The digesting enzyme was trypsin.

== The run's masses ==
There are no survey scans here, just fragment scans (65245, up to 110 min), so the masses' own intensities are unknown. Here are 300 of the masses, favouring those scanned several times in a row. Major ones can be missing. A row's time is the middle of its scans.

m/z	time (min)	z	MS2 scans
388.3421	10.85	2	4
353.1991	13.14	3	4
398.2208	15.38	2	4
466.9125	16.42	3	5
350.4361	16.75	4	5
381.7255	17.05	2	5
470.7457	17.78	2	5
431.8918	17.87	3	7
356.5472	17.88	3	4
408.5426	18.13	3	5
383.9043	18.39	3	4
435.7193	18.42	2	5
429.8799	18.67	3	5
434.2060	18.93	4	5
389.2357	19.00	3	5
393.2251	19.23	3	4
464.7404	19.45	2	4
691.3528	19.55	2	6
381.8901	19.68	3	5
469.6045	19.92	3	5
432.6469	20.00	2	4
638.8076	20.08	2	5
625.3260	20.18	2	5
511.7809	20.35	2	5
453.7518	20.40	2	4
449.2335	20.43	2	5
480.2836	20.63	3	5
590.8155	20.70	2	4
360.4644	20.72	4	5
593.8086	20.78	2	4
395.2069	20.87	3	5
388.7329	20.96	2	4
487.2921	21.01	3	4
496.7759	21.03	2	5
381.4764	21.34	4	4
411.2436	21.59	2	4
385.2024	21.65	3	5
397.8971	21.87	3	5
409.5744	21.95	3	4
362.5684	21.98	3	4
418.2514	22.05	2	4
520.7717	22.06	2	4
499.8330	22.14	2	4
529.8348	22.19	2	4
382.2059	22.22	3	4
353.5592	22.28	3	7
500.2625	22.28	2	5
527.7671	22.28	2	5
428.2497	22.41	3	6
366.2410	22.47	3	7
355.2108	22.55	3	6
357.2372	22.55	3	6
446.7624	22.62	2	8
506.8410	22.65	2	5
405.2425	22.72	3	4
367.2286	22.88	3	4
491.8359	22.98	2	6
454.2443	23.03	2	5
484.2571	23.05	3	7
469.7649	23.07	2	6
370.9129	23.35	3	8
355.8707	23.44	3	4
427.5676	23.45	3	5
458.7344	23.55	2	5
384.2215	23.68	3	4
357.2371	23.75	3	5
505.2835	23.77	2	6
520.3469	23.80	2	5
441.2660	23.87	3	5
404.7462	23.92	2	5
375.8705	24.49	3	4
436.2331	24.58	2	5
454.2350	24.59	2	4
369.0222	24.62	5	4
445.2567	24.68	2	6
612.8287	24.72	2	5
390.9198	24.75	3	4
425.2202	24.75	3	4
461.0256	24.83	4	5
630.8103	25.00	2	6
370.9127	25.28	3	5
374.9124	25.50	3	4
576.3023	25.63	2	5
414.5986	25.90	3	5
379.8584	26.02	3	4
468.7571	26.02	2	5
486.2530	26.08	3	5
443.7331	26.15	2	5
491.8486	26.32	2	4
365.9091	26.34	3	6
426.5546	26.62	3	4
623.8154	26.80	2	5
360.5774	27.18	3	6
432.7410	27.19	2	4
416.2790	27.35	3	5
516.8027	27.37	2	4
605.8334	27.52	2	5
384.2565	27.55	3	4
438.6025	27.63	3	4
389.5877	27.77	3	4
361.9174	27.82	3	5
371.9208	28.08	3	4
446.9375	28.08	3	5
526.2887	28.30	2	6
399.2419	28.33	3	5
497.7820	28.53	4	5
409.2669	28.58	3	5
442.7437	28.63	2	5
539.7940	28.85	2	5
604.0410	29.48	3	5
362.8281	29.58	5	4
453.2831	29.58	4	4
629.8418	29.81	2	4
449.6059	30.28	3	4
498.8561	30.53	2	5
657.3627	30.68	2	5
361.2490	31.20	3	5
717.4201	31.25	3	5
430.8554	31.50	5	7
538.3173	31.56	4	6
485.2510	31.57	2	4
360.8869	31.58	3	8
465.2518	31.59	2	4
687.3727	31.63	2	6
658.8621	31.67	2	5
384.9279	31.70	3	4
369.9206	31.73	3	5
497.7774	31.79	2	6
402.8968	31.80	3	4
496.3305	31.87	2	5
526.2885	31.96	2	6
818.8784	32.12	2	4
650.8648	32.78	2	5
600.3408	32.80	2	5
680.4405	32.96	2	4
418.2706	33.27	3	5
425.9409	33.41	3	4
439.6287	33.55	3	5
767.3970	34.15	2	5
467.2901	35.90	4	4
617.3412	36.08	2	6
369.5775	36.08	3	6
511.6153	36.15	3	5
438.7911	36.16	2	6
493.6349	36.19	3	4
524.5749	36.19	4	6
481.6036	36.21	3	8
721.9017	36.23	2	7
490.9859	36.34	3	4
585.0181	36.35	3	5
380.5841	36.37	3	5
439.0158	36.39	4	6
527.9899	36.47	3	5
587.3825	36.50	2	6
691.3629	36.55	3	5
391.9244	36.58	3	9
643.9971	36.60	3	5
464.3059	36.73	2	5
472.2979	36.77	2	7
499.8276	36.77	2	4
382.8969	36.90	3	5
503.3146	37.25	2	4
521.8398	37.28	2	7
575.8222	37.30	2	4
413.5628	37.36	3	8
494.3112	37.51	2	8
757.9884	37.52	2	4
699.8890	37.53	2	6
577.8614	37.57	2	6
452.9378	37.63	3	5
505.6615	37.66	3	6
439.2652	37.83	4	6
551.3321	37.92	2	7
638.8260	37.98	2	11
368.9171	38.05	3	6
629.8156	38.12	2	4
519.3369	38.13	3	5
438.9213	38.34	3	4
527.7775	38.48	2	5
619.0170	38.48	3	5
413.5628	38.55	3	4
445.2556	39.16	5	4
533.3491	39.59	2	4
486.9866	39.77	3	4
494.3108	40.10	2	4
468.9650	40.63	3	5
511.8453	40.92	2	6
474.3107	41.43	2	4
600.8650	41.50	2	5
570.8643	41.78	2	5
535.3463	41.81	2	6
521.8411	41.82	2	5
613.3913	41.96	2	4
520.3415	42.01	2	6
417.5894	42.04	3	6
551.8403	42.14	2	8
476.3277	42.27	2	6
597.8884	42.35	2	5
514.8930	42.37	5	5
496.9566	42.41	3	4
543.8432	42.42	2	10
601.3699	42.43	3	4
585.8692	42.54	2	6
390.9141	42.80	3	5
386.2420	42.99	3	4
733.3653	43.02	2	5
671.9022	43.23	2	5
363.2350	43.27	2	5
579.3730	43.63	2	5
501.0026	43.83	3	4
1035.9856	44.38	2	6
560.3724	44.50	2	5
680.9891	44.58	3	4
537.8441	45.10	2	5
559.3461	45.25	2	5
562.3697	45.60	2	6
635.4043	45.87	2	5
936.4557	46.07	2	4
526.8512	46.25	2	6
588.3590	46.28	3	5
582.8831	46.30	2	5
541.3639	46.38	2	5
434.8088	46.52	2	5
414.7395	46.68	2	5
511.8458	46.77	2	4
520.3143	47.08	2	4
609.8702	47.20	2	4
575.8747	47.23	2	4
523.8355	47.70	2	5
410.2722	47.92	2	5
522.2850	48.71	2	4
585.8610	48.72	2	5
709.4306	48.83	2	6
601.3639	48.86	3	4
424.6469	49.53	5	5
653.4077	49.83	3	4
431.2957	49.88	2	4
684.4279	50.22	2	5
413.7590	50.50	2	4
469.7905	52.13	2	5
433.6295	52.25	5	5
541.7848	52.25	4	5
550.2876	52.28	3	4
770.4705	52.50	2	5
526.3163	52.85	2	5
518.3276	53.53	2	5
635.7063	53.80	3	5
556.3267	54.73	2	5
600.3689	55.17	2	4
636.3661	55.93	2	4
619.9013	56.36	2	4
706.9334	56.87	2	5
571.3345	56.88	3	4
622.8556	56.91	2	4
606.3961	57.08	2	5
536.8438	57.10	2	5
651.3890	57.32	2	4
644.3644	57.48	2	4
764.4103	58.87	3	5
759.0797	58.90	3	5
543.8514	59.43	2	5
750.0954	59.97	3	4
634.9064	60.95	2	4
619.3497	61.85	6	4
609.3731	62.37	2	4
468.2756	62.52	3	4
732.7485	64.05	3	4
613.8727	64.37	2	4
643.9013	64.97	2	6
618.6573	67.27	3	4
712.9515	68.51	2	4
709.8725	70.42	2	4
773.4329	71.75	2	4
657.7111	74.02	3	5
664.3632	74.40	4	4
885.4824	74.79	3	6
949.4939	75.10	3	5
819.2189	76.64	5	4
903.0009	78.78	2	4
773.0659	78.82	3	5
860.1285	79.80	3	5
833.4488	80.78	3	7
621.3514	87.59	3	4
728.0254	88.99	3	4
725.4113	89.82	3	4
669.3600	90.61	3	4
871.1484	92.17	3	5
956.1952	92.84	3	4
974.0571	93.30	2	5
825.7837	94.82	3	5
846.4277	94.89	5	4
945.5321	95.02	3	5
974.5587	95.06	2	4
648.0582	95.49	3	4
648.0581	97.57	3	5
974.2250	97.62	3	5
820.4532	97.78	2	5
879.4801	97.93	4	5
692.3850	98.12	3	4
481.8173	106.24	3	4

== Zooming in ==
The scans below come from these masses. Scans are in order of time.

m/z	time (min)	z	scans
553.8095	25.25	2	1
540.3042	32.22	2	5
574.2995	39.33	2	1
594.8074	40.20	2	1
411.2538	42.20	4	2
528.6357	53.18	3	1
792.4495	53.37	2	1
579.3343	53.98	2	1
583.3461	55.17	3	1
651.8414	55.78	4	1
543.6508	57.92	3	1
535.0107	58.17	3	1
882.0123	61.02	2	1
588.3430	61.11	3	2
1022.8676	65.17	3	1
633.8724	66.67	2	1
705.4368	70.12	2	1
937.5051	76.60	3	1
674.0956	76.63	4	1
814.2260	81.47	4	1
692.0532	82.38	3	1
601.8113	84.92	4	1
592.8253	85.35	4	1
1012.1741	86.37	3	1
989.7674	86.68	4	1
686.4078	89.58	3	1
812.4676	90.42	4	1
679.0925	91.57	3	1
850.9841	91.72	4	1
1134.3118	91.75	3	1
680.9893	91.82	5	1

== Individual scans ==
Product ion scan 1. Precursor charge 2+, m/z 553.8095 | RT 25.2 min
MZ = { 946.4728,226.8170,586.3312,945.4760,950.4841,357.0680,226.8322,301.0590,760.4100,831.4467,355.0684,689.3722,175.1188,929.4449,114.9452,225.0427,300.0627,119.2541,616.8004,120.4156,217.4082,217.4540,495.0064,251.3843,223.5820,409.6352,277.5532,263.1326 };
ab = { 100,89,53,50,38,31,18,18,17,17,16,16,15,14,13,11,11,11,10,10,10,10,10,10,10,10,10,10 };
Best match: (tmtpro)-SEPAAATR (probable)
Ions assigned:
y1 175.12
y6 586.33
b4 689.37
b5 760.41
b6 831.45

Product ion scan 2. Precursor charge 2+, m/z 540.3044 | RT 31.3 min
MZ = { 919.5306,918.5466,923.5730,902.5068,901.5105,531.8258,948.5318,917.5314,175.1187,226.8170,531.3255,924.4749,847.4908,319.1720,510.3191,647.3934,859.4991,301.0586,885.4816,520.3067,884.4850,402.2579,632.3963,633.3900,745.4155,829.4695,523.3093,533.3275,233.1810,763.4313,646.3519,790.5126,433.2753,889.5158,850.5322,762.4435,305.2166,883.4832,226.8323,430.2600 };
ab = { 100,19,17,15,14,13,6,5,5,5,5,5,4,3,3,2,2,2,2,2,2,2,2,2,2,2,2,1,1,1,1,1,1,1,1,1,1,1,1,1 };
Best match: (tmtpro)-EVVESGR (probable)
Ions assigned:
y1 175.12
intact tag 305.22
y3 319.17
b2 533.33
b3 632.40
y6 646.35

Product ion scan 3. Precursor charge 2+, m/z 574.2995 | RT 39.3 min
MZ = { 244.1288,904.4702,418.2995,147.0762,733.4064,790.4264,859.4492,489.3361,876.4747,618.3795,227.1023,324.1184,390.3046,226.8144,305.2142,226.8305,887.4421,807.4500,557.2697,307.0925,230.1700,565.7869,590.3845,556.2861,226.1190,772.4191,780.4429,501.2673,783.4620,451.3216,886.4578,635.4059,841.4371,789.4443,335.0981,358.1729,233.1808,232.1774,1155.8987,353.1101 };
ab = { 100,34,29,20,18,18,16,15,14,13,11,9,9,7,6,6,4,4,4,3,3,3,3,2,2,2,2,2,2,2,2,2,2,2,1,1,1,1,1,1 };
Best match: (tmtpro)-IAEDGNPQ (confident)
Ions assigned:
y1 147.08
y2-H2O 226.12
y2-NH3 227.10
y2 244.13
intact tag 305.21
y3 358.17
a1 390.30
b1 418.30
b2 489.34
p-NH3++ 565.79
a3 590.38
b3 618.38
b4 733.41
b5-H2O 772.42
b5 790.43
a6 876.47
b6-H2O 886.46
b6-NH3 887.44
b6 904.47

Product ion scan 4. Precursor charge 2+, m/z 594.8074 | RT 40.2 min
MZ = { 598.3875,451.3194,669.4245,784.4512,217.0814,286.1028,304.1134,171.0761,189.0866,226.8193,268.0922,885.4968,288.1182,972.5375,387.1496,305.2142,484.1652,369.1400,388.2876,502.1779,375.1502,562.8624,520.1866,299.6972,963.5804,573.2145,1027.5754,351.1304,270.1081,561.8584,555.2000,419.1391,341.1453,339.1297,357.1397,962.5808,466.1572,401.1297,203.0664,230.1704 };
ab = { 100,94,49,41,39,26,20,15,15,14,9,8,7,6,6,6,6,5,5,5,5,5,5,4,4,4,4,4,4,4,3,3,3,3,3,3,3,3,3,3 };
Best match: TDSTDAFK(tmtpro) (confident)
Ions assigned:
a2 189.09
DS internal 203.07
b2 217.08
TDA-H2O internal 270.11
b3-H2O 286.10
TDA internal 288.12
b3 304.11
intact tag 305.21
STDA internal 375.15
b4-H2O 387.15
DSTD internal 419.14
y1 451.32
b5-H2O 502.18
b5 520.19
b6-H2O 573.21
y2 598.39
y3 669.42
y4 784.45
y5 885.50
y6 972.54

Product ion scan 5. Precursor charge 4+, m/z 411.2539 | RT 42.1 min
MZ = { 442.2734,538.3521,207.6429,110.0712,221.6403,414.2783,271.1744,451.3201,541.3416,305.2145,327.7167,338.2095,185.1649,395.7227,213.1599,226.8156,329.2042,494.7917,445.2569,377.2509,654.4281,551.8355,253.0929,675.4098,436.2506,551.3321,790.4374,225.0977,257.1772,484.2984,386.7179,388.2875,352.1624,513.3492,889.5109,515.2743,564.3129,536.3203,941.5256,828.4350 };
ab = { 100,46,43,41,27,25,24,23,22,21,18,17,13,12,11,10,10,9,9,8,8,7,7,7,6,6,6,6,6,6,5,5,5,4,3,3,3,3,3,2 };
Best match: (tmtpro)-HVLVVDHSK(tmtpro) (confident)
Ions assigned:
imm. H 110.07
VL-CO internal 185.16
VL internal 213.16
b1++ 221.64
HS internal 225.10
DH internal 253.09
b2++ 271.17
intact tag 305.21
b3++ 327.72
y3-H2O++ 329.20
y3++ 338.21
VDH internal 352.16
b4++ 377.25
y4-H2O++ 386.72
y4++ 395.72
a1 414.28
y5-H2O++ 436.25
b1 442.27
y5++ 445.26
y1 451.32
b6++ 484.30
y6++ 494.79
a2 513.35
y2 538.35
b2 541.34
y7++ 551.33
y7++ M+1 551.84
b3 654.43
y3 675.41
y4 790.44
y5 889.51

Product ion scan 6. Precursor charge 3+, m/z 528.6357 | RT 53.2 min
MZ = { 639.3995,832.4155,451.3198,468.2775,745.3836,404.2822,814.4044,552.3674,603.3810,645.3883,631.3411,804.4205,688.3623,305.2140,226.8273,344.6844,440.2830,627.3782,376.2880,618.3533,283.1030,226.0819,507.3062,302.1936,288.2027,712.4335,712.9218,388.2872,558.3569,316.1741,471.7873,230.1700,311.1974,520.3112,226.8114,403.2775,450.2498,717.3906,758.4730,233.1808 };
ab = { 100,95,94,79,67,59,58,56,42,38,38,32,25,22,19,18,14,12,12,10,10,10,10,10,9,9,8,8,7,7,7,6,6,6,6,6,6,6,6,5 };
Best match: (tmtpro)-YYGGSISTK(tmtpro) (confident)
Ions assigned:
intact tag 305.21
y3-H2O++ 311.20
a1 440.28
y1 451.32
b1 468.28
y2 552.37
b2 631.34
y3 639.40
b3 688.36
a4 717.39
b4 745.38
a5 804.42
b5-H2O 814.40
b5 832.42

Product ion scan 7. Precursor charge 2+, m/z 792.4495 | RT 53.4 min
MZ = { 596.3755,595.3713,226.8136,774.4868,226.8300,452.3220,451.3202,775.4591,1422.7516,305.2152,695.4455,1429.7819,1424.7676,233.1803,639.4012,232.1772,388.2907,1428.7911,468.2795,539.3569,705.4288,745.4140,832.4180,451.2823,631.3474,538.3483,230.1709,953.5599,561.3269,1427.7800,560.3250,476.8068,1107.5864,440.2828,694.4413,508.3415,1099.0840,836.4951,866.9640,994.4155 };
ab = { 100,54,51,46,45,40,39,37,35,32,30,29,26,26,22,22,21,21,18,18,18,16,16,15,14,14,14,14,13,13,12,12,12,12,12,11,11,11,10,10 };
Same neutral mass as scan 6, in a different charge state and at about the same time. Recurring here: scan 6's b1, b2, b5, y1 and y3.
Best match: (tmtpro)-YYGGSISTK(tmtpro) (probable)
Ions assigned:
intact tag 305.22
a1 440.28
y1 451.32
b1 468.28
b2 631.35
y3 639.40
b5 832.42
y7 953.56

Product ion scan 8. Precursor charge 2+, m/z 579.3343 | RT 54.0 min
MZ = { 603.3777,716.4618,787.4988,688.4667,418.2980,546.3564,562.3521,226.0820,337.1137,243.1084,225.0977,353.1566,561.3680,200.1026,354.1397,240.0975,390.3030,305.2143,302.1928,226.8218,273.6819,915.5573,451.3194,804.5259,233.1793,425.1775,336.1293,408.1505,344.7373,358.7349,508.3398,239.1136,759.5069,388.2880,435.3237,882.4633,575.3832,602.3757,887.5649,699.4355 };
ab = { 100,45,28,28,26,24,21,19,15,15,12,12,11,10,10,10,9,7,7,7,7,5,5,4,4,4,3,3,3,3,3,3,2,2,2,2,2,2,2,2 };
Best match: no confident match

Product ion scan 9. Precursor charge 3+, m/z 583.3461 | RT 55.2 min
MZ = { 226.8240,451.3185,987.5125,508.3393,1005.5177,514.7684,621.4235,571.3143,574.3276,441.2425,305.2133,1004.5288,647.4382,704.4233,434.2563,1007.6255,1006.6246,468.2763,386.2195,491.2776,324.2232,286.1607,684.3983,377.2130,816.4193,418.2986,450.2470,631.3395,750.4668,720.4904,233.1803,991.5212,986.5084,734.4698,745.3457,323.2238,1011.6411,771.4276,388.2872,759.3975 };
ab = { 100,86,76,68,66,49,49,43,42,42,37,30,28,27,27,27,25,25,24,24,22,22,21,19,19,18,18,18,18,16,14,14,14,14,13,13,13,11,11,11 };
Best match: (tmtpro)-EHLSQEVLGK(tmtpro) (confident)
Ions assigned:
b2++ 286.16
intact tag 305.21
b4-H2O++ 377.21
b4++ 386.22
b1 434.26
b5-H2O++ 441.24
b5++ 450.25
y1 451.32
y2 508.34
b6++ 514.77
b2 571.31
y3 621.42
b3 684.40
y4 720.49
b4 771.43

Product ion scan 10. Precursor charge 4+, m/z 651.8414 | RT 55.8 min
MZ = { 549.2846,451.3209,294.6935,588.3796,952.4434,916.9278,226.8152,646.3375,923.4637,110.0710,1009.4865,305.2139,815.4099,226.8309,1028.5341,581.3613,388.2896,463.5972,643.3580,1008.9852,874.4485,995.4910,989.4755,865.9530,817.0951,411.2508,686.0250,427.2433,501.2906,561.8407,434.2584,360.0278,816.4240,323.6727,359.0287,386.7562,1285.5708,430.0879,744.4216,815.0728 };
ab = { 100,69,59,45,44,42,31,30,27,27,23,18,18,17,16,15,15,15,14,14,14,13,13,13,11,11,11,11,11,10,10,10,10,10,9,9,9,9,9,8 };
Best match: (tmtpro)-EDPLDDEEISRNDAIHK(tmtpro) (confident)
Ions assigned:
imm. H 110.07
y2++ 294.69
intact tag 305.21
y4++ 386.76
b1 434.26
y1 451.32
y6++ 501.29
b2 549.28
y2 588.38
b3 646.34
y15+++ 686.03
y12++ 865.95
b5 874.45
b13++ 916.93
y13++ 923.46
b14++ 952.44
b6 989.48
b15++ 1008.99
b15++ M+1 1009.49
y15++ 1028.53

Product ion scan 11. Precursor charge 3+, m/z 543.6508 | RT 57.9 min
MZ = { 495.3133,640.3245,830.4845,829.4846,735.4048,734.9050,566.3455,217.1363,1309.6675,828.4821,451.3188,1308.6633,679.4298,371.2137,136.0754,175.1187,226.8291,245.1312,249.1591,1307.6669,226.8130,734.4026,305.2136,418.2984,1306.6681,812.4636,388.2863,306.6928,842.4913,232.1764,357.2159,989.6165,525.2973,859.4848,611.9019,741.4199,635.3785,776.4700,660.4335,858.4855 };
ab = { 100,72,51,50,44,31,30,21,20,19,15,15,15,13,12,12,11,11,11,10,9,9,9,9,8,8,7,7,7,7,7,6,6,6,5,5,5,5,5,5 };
Best match: (tmtpro)-GYDPVK(tmtpro)WR (likely)
Ions assigned:
imm. Y 136.08
y1 175.12
intact tag 305.21
y5++ 495.31
b2 525.30
b3 640.32
y3-NH3 776.47
y5 989.62

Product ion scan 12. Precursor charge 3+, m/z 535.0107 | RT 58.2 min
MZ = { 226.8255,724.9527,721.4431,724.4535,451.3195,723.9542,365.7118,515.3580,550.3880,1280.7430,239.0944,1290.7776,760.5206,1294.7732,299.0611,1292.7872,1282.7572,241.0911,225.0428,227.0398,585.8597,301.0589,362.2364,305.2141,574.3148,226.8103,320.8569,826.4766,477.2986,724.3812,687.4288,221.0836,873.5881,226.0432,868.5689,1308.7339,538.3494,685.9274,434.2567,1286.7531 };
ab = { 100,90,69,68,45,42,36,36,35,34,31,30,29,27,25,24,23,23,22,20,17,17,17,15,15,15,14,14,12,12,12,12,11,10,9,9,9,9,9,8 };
Best match: (tmtpro)-GPN(deam)RIPIVK(tmtpro) (confident)
Ions assigned:
intact tag 305.21
b1 362.24
b4++ 365.71
y1 451.32
y6++ 515.36
y2 550.39
b3 574.31
y4 760.52
b5-NH3 826.48

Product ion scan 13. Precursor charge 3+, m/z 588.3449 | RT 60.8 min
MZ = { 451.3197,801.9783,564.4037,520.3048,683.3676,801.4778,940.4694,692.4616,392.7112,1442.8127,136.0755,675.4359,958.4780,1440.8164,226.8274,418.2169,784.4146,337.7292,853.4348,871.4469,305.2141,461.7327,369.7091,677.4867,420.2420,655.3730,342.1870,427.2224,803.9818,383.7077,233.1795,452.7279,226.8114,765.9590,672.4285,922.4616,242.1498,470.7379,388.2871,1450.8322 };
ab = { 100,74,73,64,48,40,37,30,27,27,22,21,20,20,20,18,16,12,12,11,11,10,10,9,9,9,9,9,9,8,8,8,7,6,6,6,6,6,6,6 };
Best match: (tmtpro)-SQYTSSLQLK(tmtpro) (confident)
Ions assigned:
imm. Y 136.08
LQ internal 242.15
intact tag 305.21
y1 451.32
b2 520.30
y2 564.40
a3 655.37
y3-NH3 675.44
b3 683.37
y3 692.46
b4 784.41
b5-H2O 853.43
b5 871.45
b6-H2O 940.47
b6 958.48

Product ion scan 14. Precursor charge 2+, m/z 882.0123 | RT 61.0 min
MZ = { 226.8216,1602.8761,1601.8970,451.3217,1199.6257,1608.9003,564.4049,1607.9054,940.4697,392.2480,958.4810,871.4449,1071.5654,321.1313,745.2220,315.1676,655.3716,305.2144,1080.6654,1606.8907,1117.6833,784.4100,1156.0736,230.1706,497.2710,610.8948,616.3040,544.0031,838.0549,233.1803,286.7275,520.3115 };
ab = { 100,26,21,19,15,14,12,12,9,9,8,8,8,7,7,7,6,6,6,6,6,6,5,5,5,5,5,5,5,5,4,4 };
Same neutral mass as scan 13, at another charge and at about the same time. Recurring here: that scan's b2, b4, b5, b6, y1 and y2.
Best match: (tmtpro)-SQYTSSLQLK(tmtpro) (confident)
Ions assigned:
intact tag 305.21
b1 392.25
y1 451.32
b2 520.31
y2 564.40
a3 655.37
b4 784.41
b5 871.44
b6-H2O 940.47
b6 958.48
b7 1071.57
y7 1080.67
b8 1199.63

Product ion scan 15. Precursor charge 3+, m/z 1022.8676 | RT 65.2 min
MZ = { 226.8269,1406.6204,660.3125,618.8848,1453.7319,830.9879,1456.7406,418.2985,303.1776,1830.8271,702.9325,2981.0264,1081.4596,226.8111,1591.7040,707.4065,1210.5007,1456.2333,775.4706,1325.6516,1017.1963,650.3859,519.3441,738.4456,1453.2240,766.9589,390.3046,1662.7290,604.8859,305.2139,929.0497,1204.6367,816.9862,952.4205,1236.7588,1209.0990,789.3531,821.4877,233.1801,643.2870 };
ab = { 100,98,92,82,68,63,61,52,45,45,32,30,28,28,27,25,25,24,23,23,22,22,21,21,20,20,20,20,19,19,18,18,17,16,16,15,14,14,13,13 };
Best match: (tmtpro)-LTMGPK(tmtpro)PAAGQPVEEYEPMEQR (confident)
Ions assigned:
y2 303.18
intact tag 305.21
a1 390.30
b1 418.30
b2 519.34
b6++ 618.88
y5-NH3 643.29
b3 650.39
y5 660.31
b8++ 702.93
b4 707.41
b9++ 738.45
b10++ 766.96
y6 789.35
b11++ 830.99
b13++ 929.05
y7 952.42
p-NH3+++ 1017.20
y8 1081.46
y19++ 1209.10
y9 1210.50
b6 1236.76
y11 1406.62
y13 1591.70
y14 1662.73
y16 1830.83

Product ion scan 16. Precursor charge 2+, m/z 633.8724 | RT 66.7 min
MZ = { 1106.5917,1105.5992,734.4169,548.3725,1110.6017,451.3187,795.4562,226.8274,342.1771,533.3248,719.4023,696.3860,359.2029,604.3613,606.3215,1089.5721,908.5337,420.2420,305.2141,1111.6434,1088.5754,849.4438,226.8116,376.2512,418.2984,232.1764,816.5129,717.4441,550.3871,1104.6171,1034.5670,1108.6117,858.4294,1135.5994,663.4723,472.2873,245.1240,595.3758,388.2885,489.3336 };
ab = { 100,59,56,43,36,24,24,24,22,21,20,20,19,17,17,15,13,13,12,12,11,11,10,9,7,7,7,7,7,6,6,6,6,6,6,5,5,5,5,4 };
Best match: (tmtpro)-LDYVIPSR (confident)
Ions assigned:
y2-NH3 245.12
intact tag 305.21
y3-NH3 342.18
y3 359.20
b1 418.30
y4 472.29
b2 533.32
b3 696.39
y6 734.42
b4 795.46
y7 849.44
b5 908.53

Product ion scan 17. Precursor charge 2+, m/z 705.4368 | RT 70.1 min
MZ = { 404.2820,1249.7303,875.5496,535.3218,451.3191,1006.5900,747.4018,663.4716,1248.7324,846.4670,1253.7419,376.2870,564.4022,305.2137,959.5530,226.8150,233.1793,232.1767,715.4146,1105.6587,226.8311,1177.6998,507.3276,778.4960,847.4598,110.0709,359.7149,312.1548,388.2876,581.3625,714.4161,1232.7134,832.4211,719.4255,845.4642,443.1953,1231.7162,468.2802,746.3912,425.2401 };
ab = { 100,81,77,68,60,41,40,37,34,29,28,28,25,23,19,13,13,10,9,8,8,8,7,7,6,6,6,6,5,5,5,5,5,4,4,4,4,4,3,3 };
Best match: (tmtpro)-VMPDVIK(tmtpro) (confident)
Ions assigned:
intact tag 305.21
PDV internal 312.15
a1 376.29
b1 404.28
PDVI internal 425.24
MPDV internal 443.20
y1 451.32
a2 507.33
b2 535.32
y2 564.40
y3 663.47
b4 747.40
y4 778.50
b5 846.47
y5 875.55
b6 959.55
y6 1006.59

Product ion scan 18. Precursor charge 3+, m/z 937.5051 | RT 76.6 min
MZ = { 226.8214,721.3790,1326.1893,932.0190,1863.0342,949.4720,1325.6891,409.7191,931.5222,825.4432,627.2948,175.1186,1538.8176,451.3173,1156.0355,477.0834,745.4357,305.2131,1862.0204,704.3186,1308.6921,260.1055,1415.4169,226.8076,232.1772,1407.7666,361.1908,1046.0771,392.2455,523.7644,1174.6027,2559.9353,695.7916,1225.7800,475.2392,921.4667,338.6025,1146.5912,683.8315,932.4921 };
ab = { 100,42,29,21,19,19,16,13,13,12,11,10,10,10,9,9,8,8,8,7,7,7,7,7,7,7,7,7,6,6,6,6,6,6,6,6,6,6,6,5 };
Best match: (tmtpro)-SQSNPMPIIMVTAK(tmtpro)GEEVDR (probable)
Ions assigned:
y1 175.12
intact tag 305.21
b1 392.25
y6 704.32
b4 721.38
y14++ 931.52
y14++ M+1 932.02
b6 949.47
y9 1308.69
y10 1407.77
y11 1538.82
y14 1862.02

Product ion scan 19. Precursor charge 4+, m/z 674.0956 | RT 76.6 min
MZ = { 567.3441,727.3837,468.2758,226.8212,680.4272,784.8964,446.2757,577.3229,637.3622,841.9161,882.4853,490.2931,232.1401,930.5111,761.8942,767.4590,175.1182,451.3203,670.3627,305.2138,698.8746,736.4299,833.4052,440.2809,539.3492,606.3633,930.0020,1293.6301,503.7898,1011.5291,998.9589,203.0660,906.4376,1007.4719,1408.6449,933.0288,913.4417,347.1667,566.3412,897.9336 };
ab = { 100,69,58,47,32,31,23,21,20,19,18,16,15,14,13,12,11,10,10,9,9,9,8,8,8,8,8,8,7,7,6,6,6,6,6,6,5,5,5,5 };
Best match: (tmtpro)-YVLSDENN(deam)GGWFDK(tmtpro)FHR (confident)
Ions assigned:
y1 175.12
SD internal 203.07
intact tag 305.21
a1 440.28
y4++ 446.28
b1 468.28
y5++ 503.79
a2 539.35
b2 567.34
y6++ 577.32
y7++ 670.36
b3 680.43
y8++ 698.87
y9++ 727.38
b4 767.46
y10++ 784.90
y11-NH3++ 833.41
y11++ 841.92
b5 882.49
y12-NH3++ 897.93
y12++ 906.44
y14-NH3++ 998.96
y14++ 1007.47
b6 1011.53

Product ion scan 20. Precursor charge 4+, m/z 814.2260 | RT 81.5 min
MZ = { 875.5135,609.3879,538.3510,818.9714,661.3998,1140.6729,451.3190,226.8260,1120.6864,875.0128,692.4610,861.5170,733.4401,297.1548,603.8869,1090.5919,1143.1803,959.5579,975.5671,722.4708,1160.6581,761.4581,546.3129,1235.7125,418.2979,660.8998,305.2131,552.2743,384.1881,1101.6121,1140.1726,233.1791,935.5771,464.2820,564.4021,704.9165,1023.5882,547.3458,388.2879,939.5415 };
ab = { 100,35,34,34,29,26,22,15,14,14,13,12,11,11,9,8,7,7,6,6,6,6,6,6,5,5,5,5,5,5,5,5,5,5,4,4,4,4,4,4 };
Best match: (tmtpro)-LISDLEN(deam)NK(tmtpro)IPAQSSVVNLASK(tmtpro) (probable) / (tmtpro)-LISDLENN(deam)K(tmtpro)IPAQSSVVNLASK(tmtpro) (unlikely)
These differ only in where the modification sits.
Ions assigned under the best match:
PAQ internal 297.15
intact tag 305.21
PAQS internal 384.19
b1 418.30
y1 451.32
y2 538.35
y3 609.39
y4 722.47
b4 733.44
b9++ 818.97
b10++ 875.51
y6 935.58
b12++ 959.56
b6 975.57
b13++ 1023.59
b7 1090.59
b15-H2O++ 1101.61
y16++ 1140.17

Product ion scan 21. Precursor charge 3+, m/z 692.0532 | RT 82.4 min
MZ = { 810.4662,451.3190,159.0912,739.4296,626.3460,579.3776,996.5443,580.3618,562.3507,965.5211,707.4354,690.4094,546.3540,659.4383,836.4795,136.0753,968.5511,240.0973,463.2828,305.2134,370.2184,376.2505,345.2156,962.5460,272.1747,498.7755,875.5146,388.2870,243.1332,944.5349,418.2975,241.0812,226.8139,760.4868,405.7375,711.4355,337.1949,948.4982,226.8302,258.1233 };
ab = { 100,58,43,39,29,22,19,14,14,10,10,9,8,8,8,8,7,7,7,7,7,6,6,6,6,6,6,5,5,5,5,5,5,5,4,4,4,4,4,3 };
Best match: (tmtpro)-ASYLAWIEEQQK(tmtpro) (confident)
Ions assigned:
imm. Y 136.08
imm. W 159.09
IE internal 243.13
AW internal 258.12
intact tag 305.21
b1 376.25
y1 451.32
b2 463.28
y2-NH3 562.35
y2 579.38
b3 626.35
y3-NH3 690.41
y3 707.44
a4 711.44
b4 739.43
b5 810.47
y4 836.48
y5-NH3 948.50
y5 965.52
a6 968.55
b6 996.54

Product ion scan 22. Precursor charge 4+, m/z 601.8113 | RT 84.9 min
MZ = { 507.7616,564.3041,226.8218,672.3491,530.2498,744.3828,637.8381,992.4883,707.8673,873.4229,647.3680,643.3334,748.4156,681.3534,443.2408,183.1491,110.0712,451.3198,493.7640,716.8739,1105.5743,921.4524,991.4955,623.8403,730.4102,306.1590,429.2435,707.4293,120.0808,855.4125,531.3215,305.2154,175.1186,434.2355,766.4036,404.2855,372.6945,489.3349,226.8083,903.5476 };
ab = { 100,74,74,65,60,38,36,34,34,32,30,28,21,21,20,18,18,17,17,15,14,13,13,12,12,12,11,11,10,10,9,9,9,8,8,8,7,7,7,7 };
Best match: (tmtpro)-VQDTHELFSAVETLSHMR (confident)
Ions assigned:
imm. H 110.07
imm. F 120.08
y1 175.12
intact tag 305.22
y2 306.16
y6++ 372.69
b1 404.29
b5-H2O++ 434.24
b5++ 443.24
b6++ 507.76
y4 530.25
b7++ 564.30
b8++ 637.84
y5 643.33
b3 647.37
b9-H2O++ 672.35
b9++ 681.35
b10-H2O++ 707.87
b10++ 716.87
b4-H2O 730.41
y6 744.38
b4 748.42
b11++ 766.40
y7-H2O 855.41
y7 873.42

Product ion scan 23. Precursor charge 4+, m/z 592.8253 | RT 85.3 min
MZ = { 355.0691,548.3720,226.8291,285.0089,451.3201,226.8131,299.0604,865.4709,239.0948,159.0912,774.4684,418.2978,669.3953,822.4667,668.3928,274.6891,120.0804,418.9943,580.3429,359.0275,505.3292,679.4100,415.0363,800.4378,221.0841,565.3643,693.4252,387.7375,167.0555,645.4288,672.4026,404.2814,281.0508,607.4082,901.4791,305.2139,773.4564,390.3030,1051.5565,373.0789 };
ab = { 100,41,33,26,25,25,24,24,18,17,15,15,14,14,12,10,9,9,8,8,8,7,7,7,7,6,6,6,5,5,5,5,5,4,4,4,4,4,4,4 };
Best match: (tmtpro)-IFNADWVIDGEQQPK(tmtpro) (confident)
Ions assigned:
imm. F 120.08
imm. W 159.09
y2++ 274.69
intact tag 305.21
a1 390.30
b1 418.30
y1 451.32
y2 548.37
b2 565.36
b3 679.41
b5 865.47
b6 1051.56

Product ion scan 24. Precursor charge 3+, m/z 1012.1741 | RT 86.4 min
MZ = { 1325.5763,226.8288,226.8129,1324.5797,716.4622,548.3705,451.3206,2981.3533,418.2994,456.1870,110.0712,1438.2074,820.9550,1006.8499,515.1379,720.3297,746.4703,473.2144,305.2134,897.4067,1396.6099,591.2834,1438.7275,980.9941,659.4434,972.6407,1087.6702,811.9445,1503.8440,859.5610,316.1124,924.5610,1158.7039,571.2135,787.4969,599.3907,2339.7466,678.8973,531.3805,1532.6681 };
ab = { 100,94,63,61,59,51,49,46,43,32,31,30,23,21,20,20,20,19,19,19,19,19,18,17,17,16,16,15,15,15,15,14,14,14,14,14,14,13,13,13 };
Best match: (tmtpro)-ILQSILDANTEHAPAYGTDEWTER (confident)
Ions assigned:
imm. H 110.07
intact tag 305.21
b1 418.30
b2 531.38
y4 591.28
b3 659.44
y5 720.33
b4 746.47
b12-NH3++ 811.94
b5 859.56
b6 972.64
b7 1087.67
b8 1158.70
y11 1324.58
y13 1532.67

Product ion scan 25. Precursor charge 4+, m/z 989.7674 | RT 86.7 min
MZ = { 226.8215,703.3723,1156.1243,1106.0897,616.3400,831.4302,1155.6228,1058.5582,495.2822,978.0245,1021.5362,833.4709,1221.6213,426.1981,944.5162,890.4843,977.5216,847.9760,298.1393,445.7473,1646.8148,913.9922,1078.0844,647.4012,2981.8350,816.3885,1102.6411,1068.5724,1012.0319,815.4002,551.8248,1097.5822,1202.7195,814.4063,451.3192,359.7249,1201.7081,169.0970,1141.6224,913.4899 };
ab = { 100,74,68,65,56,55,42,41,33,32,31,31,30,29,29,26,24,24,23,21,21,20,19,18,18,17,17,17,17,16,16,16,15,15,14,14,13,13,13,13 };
Best match: (tmtpro)-GATLADGVLVINEHMQSLGVPAEQYNLQSPSGLSR (probable)
Ions assigned:
PA internal 169.10
PAE internal 298.14
PAEQ internal 426.20
y6 616.34
b4 647.40
y7 703.37
y8-NH3 814.41
y15-NH3++ 815.40
y8 831.43
b6 833.47
b14++ 847.98
b7 890.48
b15++ 913.49
b15++ M+1 913.99
y9 944.52
b16++ 977.52
b16++ M+1 978.02
b17-H2O++ 1012.03
y10 1058.56
b18-H2O++ 1068.57
b19-NH3++ 1097.58
b9 1102.64
b19++ 1106.09
b20++ 1155.62
b20++ M+1 1156.12
b10 1201.71
b10 M+1 1202.72
y11 1221.62
y15 1646.81

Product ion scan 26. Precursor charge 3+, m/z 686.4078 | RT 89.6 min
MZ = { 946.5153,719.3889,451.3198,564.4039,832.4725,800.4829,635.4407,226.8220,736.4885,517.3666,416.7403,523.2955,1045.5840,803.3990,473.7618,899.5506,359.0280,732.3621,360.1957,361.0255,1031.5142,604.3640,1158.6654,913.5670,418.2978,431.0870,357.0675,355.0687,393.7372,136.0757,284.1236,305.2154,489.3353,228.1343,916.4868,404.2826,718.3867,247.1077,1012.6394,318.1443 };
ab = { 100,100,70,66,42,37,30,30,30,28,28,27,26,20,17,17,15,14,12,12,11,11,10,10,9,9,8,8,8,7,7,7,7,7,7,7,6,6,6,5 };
Best match: (tmtpro)-LADDINVLYTAIK(tmtpro) (confident)
Ions assigned:
imm. Y 136.08
IN internal 228.13
intact tag 305.22
b1 418.30
y1 451.32
b2 489.34
y2 564.40
b3 604.36
y3 635.44
b4 719.39
y4 736.49
b5 832.47
y5 899.55
b6 946.52
y6 1012.64
b7 1045.58
b8 1158.67

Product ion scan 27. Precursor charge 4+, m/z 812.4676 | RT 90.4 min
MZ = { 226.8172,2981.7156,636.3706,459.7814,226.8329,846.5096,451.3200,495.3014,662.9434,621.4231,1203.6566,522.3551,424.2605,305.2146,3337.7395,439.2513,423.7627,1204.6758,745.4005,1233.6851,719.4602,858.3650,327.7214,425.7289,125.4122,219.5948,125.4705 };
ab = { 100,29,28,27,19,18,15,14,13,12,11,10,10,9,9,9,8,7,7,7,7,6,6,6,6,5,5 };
Best match: (tmtpro)-M(ox)IAPILDEIADEYQGK(tmtpro)LTVAK(tmtpro) (probable)
Ions assigned:
intact tag 305.21
a1 424.26
PILD internal 439.25
y1 451.32
y2 522.36
y3 621.42
b3 636.37
y7++ 662.94
b5 846.51
b8 1203.66

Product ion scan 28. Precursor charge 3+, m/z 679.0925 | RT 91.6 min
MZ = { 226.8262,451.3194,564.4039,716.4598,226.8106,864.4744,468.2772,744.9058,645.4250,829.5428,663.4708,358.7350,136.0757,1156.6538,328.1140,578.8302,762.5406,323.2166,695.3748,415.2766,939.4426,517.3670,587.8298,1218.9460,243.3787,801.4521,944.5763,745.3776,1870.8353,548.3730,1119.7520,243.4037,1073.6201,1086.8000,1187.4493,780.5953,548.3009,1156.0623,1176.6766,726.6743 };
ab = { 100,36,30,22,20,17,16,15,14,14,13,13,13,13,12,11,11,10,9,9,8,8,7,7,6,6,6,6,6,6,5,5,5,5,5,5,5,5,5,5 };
Best match: (tmtpro)-LVQALDETVVVLK(tmtpro) (confident)
Ions assigned:
y1 451.32
b2 517.37
y2 564.40
b3 645.43
y3 663.47
b4 716.46
y4 762.54
b5 829.54
b6 944.58
b7 1073.62
b8-H2O 1156.65

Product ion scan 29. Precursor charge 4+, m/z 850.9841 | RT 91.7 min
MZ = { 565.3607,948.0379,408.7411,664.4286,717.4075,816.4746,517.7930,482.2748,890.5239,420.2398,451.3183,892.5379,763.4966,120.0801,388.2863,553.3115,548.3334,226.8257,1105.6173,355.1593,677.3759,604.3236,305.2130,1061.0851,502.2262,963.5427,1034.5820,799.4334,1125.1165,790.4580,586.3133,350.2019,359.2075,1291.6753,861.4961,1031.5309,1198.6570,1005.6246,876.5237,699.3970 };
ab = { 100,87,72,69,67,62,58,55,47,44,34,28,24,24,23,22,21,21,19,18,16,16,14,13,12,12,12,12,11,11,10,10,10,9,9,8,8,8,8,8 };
Best match: (tmtpro)-DPSIVFAAIEK(tmtpro)DPEQFIEVVNK(tmtpro) (confident)
Ions assigned:
imm. F 120.08
intact tag 305.21
PEQ internal 355.16
b1 420.24
y1 451.32
PEQF internal 502.23
y2-NH3 548.33
y2 565.36
b3-H2O 586.31
b3 604.32
y3 664.43
EK(tmtpro)D internal 677.38
b4-H2O 699.40
b4 717.41
y4 763.50
IEK(tmtpro)D internal 790.46
b5 816.47
b11++ 890.52
y5 892.54
b12++ 948.04
b6 963.54
y6 1005.62
b7 1034.58
b14++ 1061.09
b8 1105.62
b15++ 1125.12
b16++ 1198.66

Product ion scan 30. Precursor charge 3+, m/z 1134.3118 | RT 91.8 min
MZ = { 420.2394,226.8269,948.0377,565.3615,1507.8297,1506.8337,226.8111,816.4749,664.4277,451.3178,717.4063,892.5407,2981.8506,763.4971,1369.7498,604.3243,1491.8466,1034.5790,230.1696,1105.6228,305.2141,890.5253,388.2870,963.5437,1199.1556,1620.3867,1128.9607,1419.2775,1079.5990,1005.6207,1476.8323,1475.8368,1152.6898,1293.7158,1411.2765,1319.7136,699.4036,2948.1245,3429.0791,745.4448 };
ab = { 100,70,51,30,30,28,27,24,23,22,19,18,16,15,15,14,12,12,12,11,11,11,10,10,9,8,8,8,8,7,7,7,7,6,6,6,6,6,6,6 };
The same neutral mass as scan 29, in a different charge state and at about the same time. The peaks in common include scan 29's b11++, b12++, y1, y2, y3, y4, y5 and y6.
Best match: (tmtpro)-DPSIVFAAIEK(tmtpro)DPEQFIEVVNK(tmtpro) (confident)
Ions assigned:
intact tag 305.21
b1 420.24
y1 451.32
y2 565.36
b3 604.32
y3 664.43
b4-H2O 699.40
b4 717.41
y4 763.50
b5 816.47
b11++ 890.53
y5 892.54
b12++ 948.04
b6 963.54
y6 1005.62
b7 1034.58
b8 1105.62
y7 1152.69
b18++ 1319.71
y10 1506.83
y10 M+1 1507.83

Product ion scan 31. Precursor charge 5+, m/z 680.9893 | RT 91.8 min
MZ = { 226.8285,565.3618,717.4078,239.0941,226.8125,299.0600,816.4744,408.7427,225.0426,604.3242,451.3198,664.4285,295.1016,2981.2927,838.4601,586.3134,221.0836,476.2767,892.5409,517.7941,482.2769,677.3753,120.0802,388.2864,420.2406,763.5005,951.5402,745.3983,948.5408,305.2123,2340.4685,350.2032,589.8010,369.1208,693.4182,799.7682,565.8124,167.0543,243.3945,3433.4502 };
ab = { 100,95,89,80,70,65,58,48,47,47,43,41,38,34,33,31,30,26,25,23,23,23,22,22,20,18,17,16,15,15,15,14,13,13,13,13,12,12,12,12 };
The same neutral mass as scan 29, in a different charge state and at about the same time. The peaks in common include that scan's b3, b4, b5, y1, y2, y3, y4 and y5.
Best match: (tmtpro)-DPSIVFAAIEK(tmtpro)DPEQFIEVVNK(tmtpro) (probable)
Ions assigned:
imm. F 120.08
intact tag 305.21
b1 420.24
y1 451.32
y2 565.36
b3-H2O 586.31
b3 604.32
y3 664.43
EK(tmtpro)D internal 677.38
b4 717.41
y4 763.50
b5 816.47
y5 892.54

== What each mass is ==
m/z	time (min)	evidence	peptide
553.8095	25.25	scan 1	(tmtpro)-SEPAAATR
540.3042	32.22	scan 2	(tmtpro)-EVVESGR
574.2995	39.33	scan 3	(tmtpro)-IAEDGNPQ
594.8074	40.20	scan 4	TDSTDAFK(tmtpro)
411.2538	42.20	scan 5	(tmtpro)-HVLVVDHSK(tmtpro)
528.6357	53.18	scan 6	(tmtpro)-YYGGSISTK(tmtpro)
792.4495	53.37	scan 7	(tmtpro)-YYGGSISTK(tmtpro)
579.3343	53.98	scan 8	no label
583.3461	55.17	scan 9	(tmtpro)-EHLSQEVLGK(tmtpro)
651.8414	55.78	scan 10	(tmtpro)-EDPLDDEEISRNDAIHK(tmtpro)
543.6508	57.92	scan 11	(tmtpro)-GYDPVK(tmtpro)WR (uncertain)
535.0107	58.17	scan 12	(tmtpro)-GPN(deam)RIPIVK(tmtpro)
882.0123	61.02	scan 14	(tmtpro)-SQYTSSLQLK(tmtpro)
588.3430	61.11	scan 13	(tmtpro)-SQYTSSLQLK(tmtpro)
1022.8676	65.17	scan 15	(tmtpro)-LTMGPK(tmtpro)PAAGQPVEEYEPMEQR
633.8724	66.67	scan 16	(tmtpro)-LDYVIPSR
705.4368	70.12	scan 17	(tmtpro)-VMPDVIK(tmtpro)
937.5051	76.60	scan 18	(tmtpro)-SQSNPMPIIMVTAK(tmtpro)GEEVDR
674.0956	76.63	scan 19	(tmtpro)-YVLSDENN(deam)GGWFDK(tmtpro)FHR
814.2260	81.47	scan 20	(tmtpro)-LISDLEN(deam)NK(tmtpro)IPAQSSVVNLASK(tmtpro) (site uncertain)
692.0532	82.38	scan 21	(tmtpro)-ASYLAWIEEQQK(tmtpro)
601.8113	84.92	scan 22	(tmtpro)-VQDTHELFSAVETLSHMR
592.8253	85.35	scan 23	(tmtpro)-IFNADWVIDGEQQPK(tmtpro)
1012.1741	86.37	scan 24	(tmtpro)-ILQSILDANTEHAPAYGTDEWTER
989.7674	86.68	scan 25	(tmtpro)-GATLADGVLVINEHMQSLGVPAEQYNLQSPSGLSR
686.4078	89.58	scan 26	(tmtpro)-LADDINVLYTAIK(tmtpro)
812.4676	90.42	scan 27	(tmtpro)-M(ox)IAPILDEIADEYQGK(tmtpro)LTVAK(tmtpro)
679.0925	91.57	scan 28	(tmtpro)-LVQALDETVVVLK(tmtpro)
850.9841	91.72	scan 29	(tmtpro)-DPSIVFAAIEK(tmtpro)DPEQFIEVVNK(tmtpro)
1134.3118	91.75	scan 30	(tmtpro)-DPSIVFAAIEK(tmtpro)DPEQFIEVVNK(tmtpro)
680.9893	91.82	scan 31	(tmtpro)-DPSIVFAAIEK(tmtpro)DPEQFIEVVNK(tmtpro)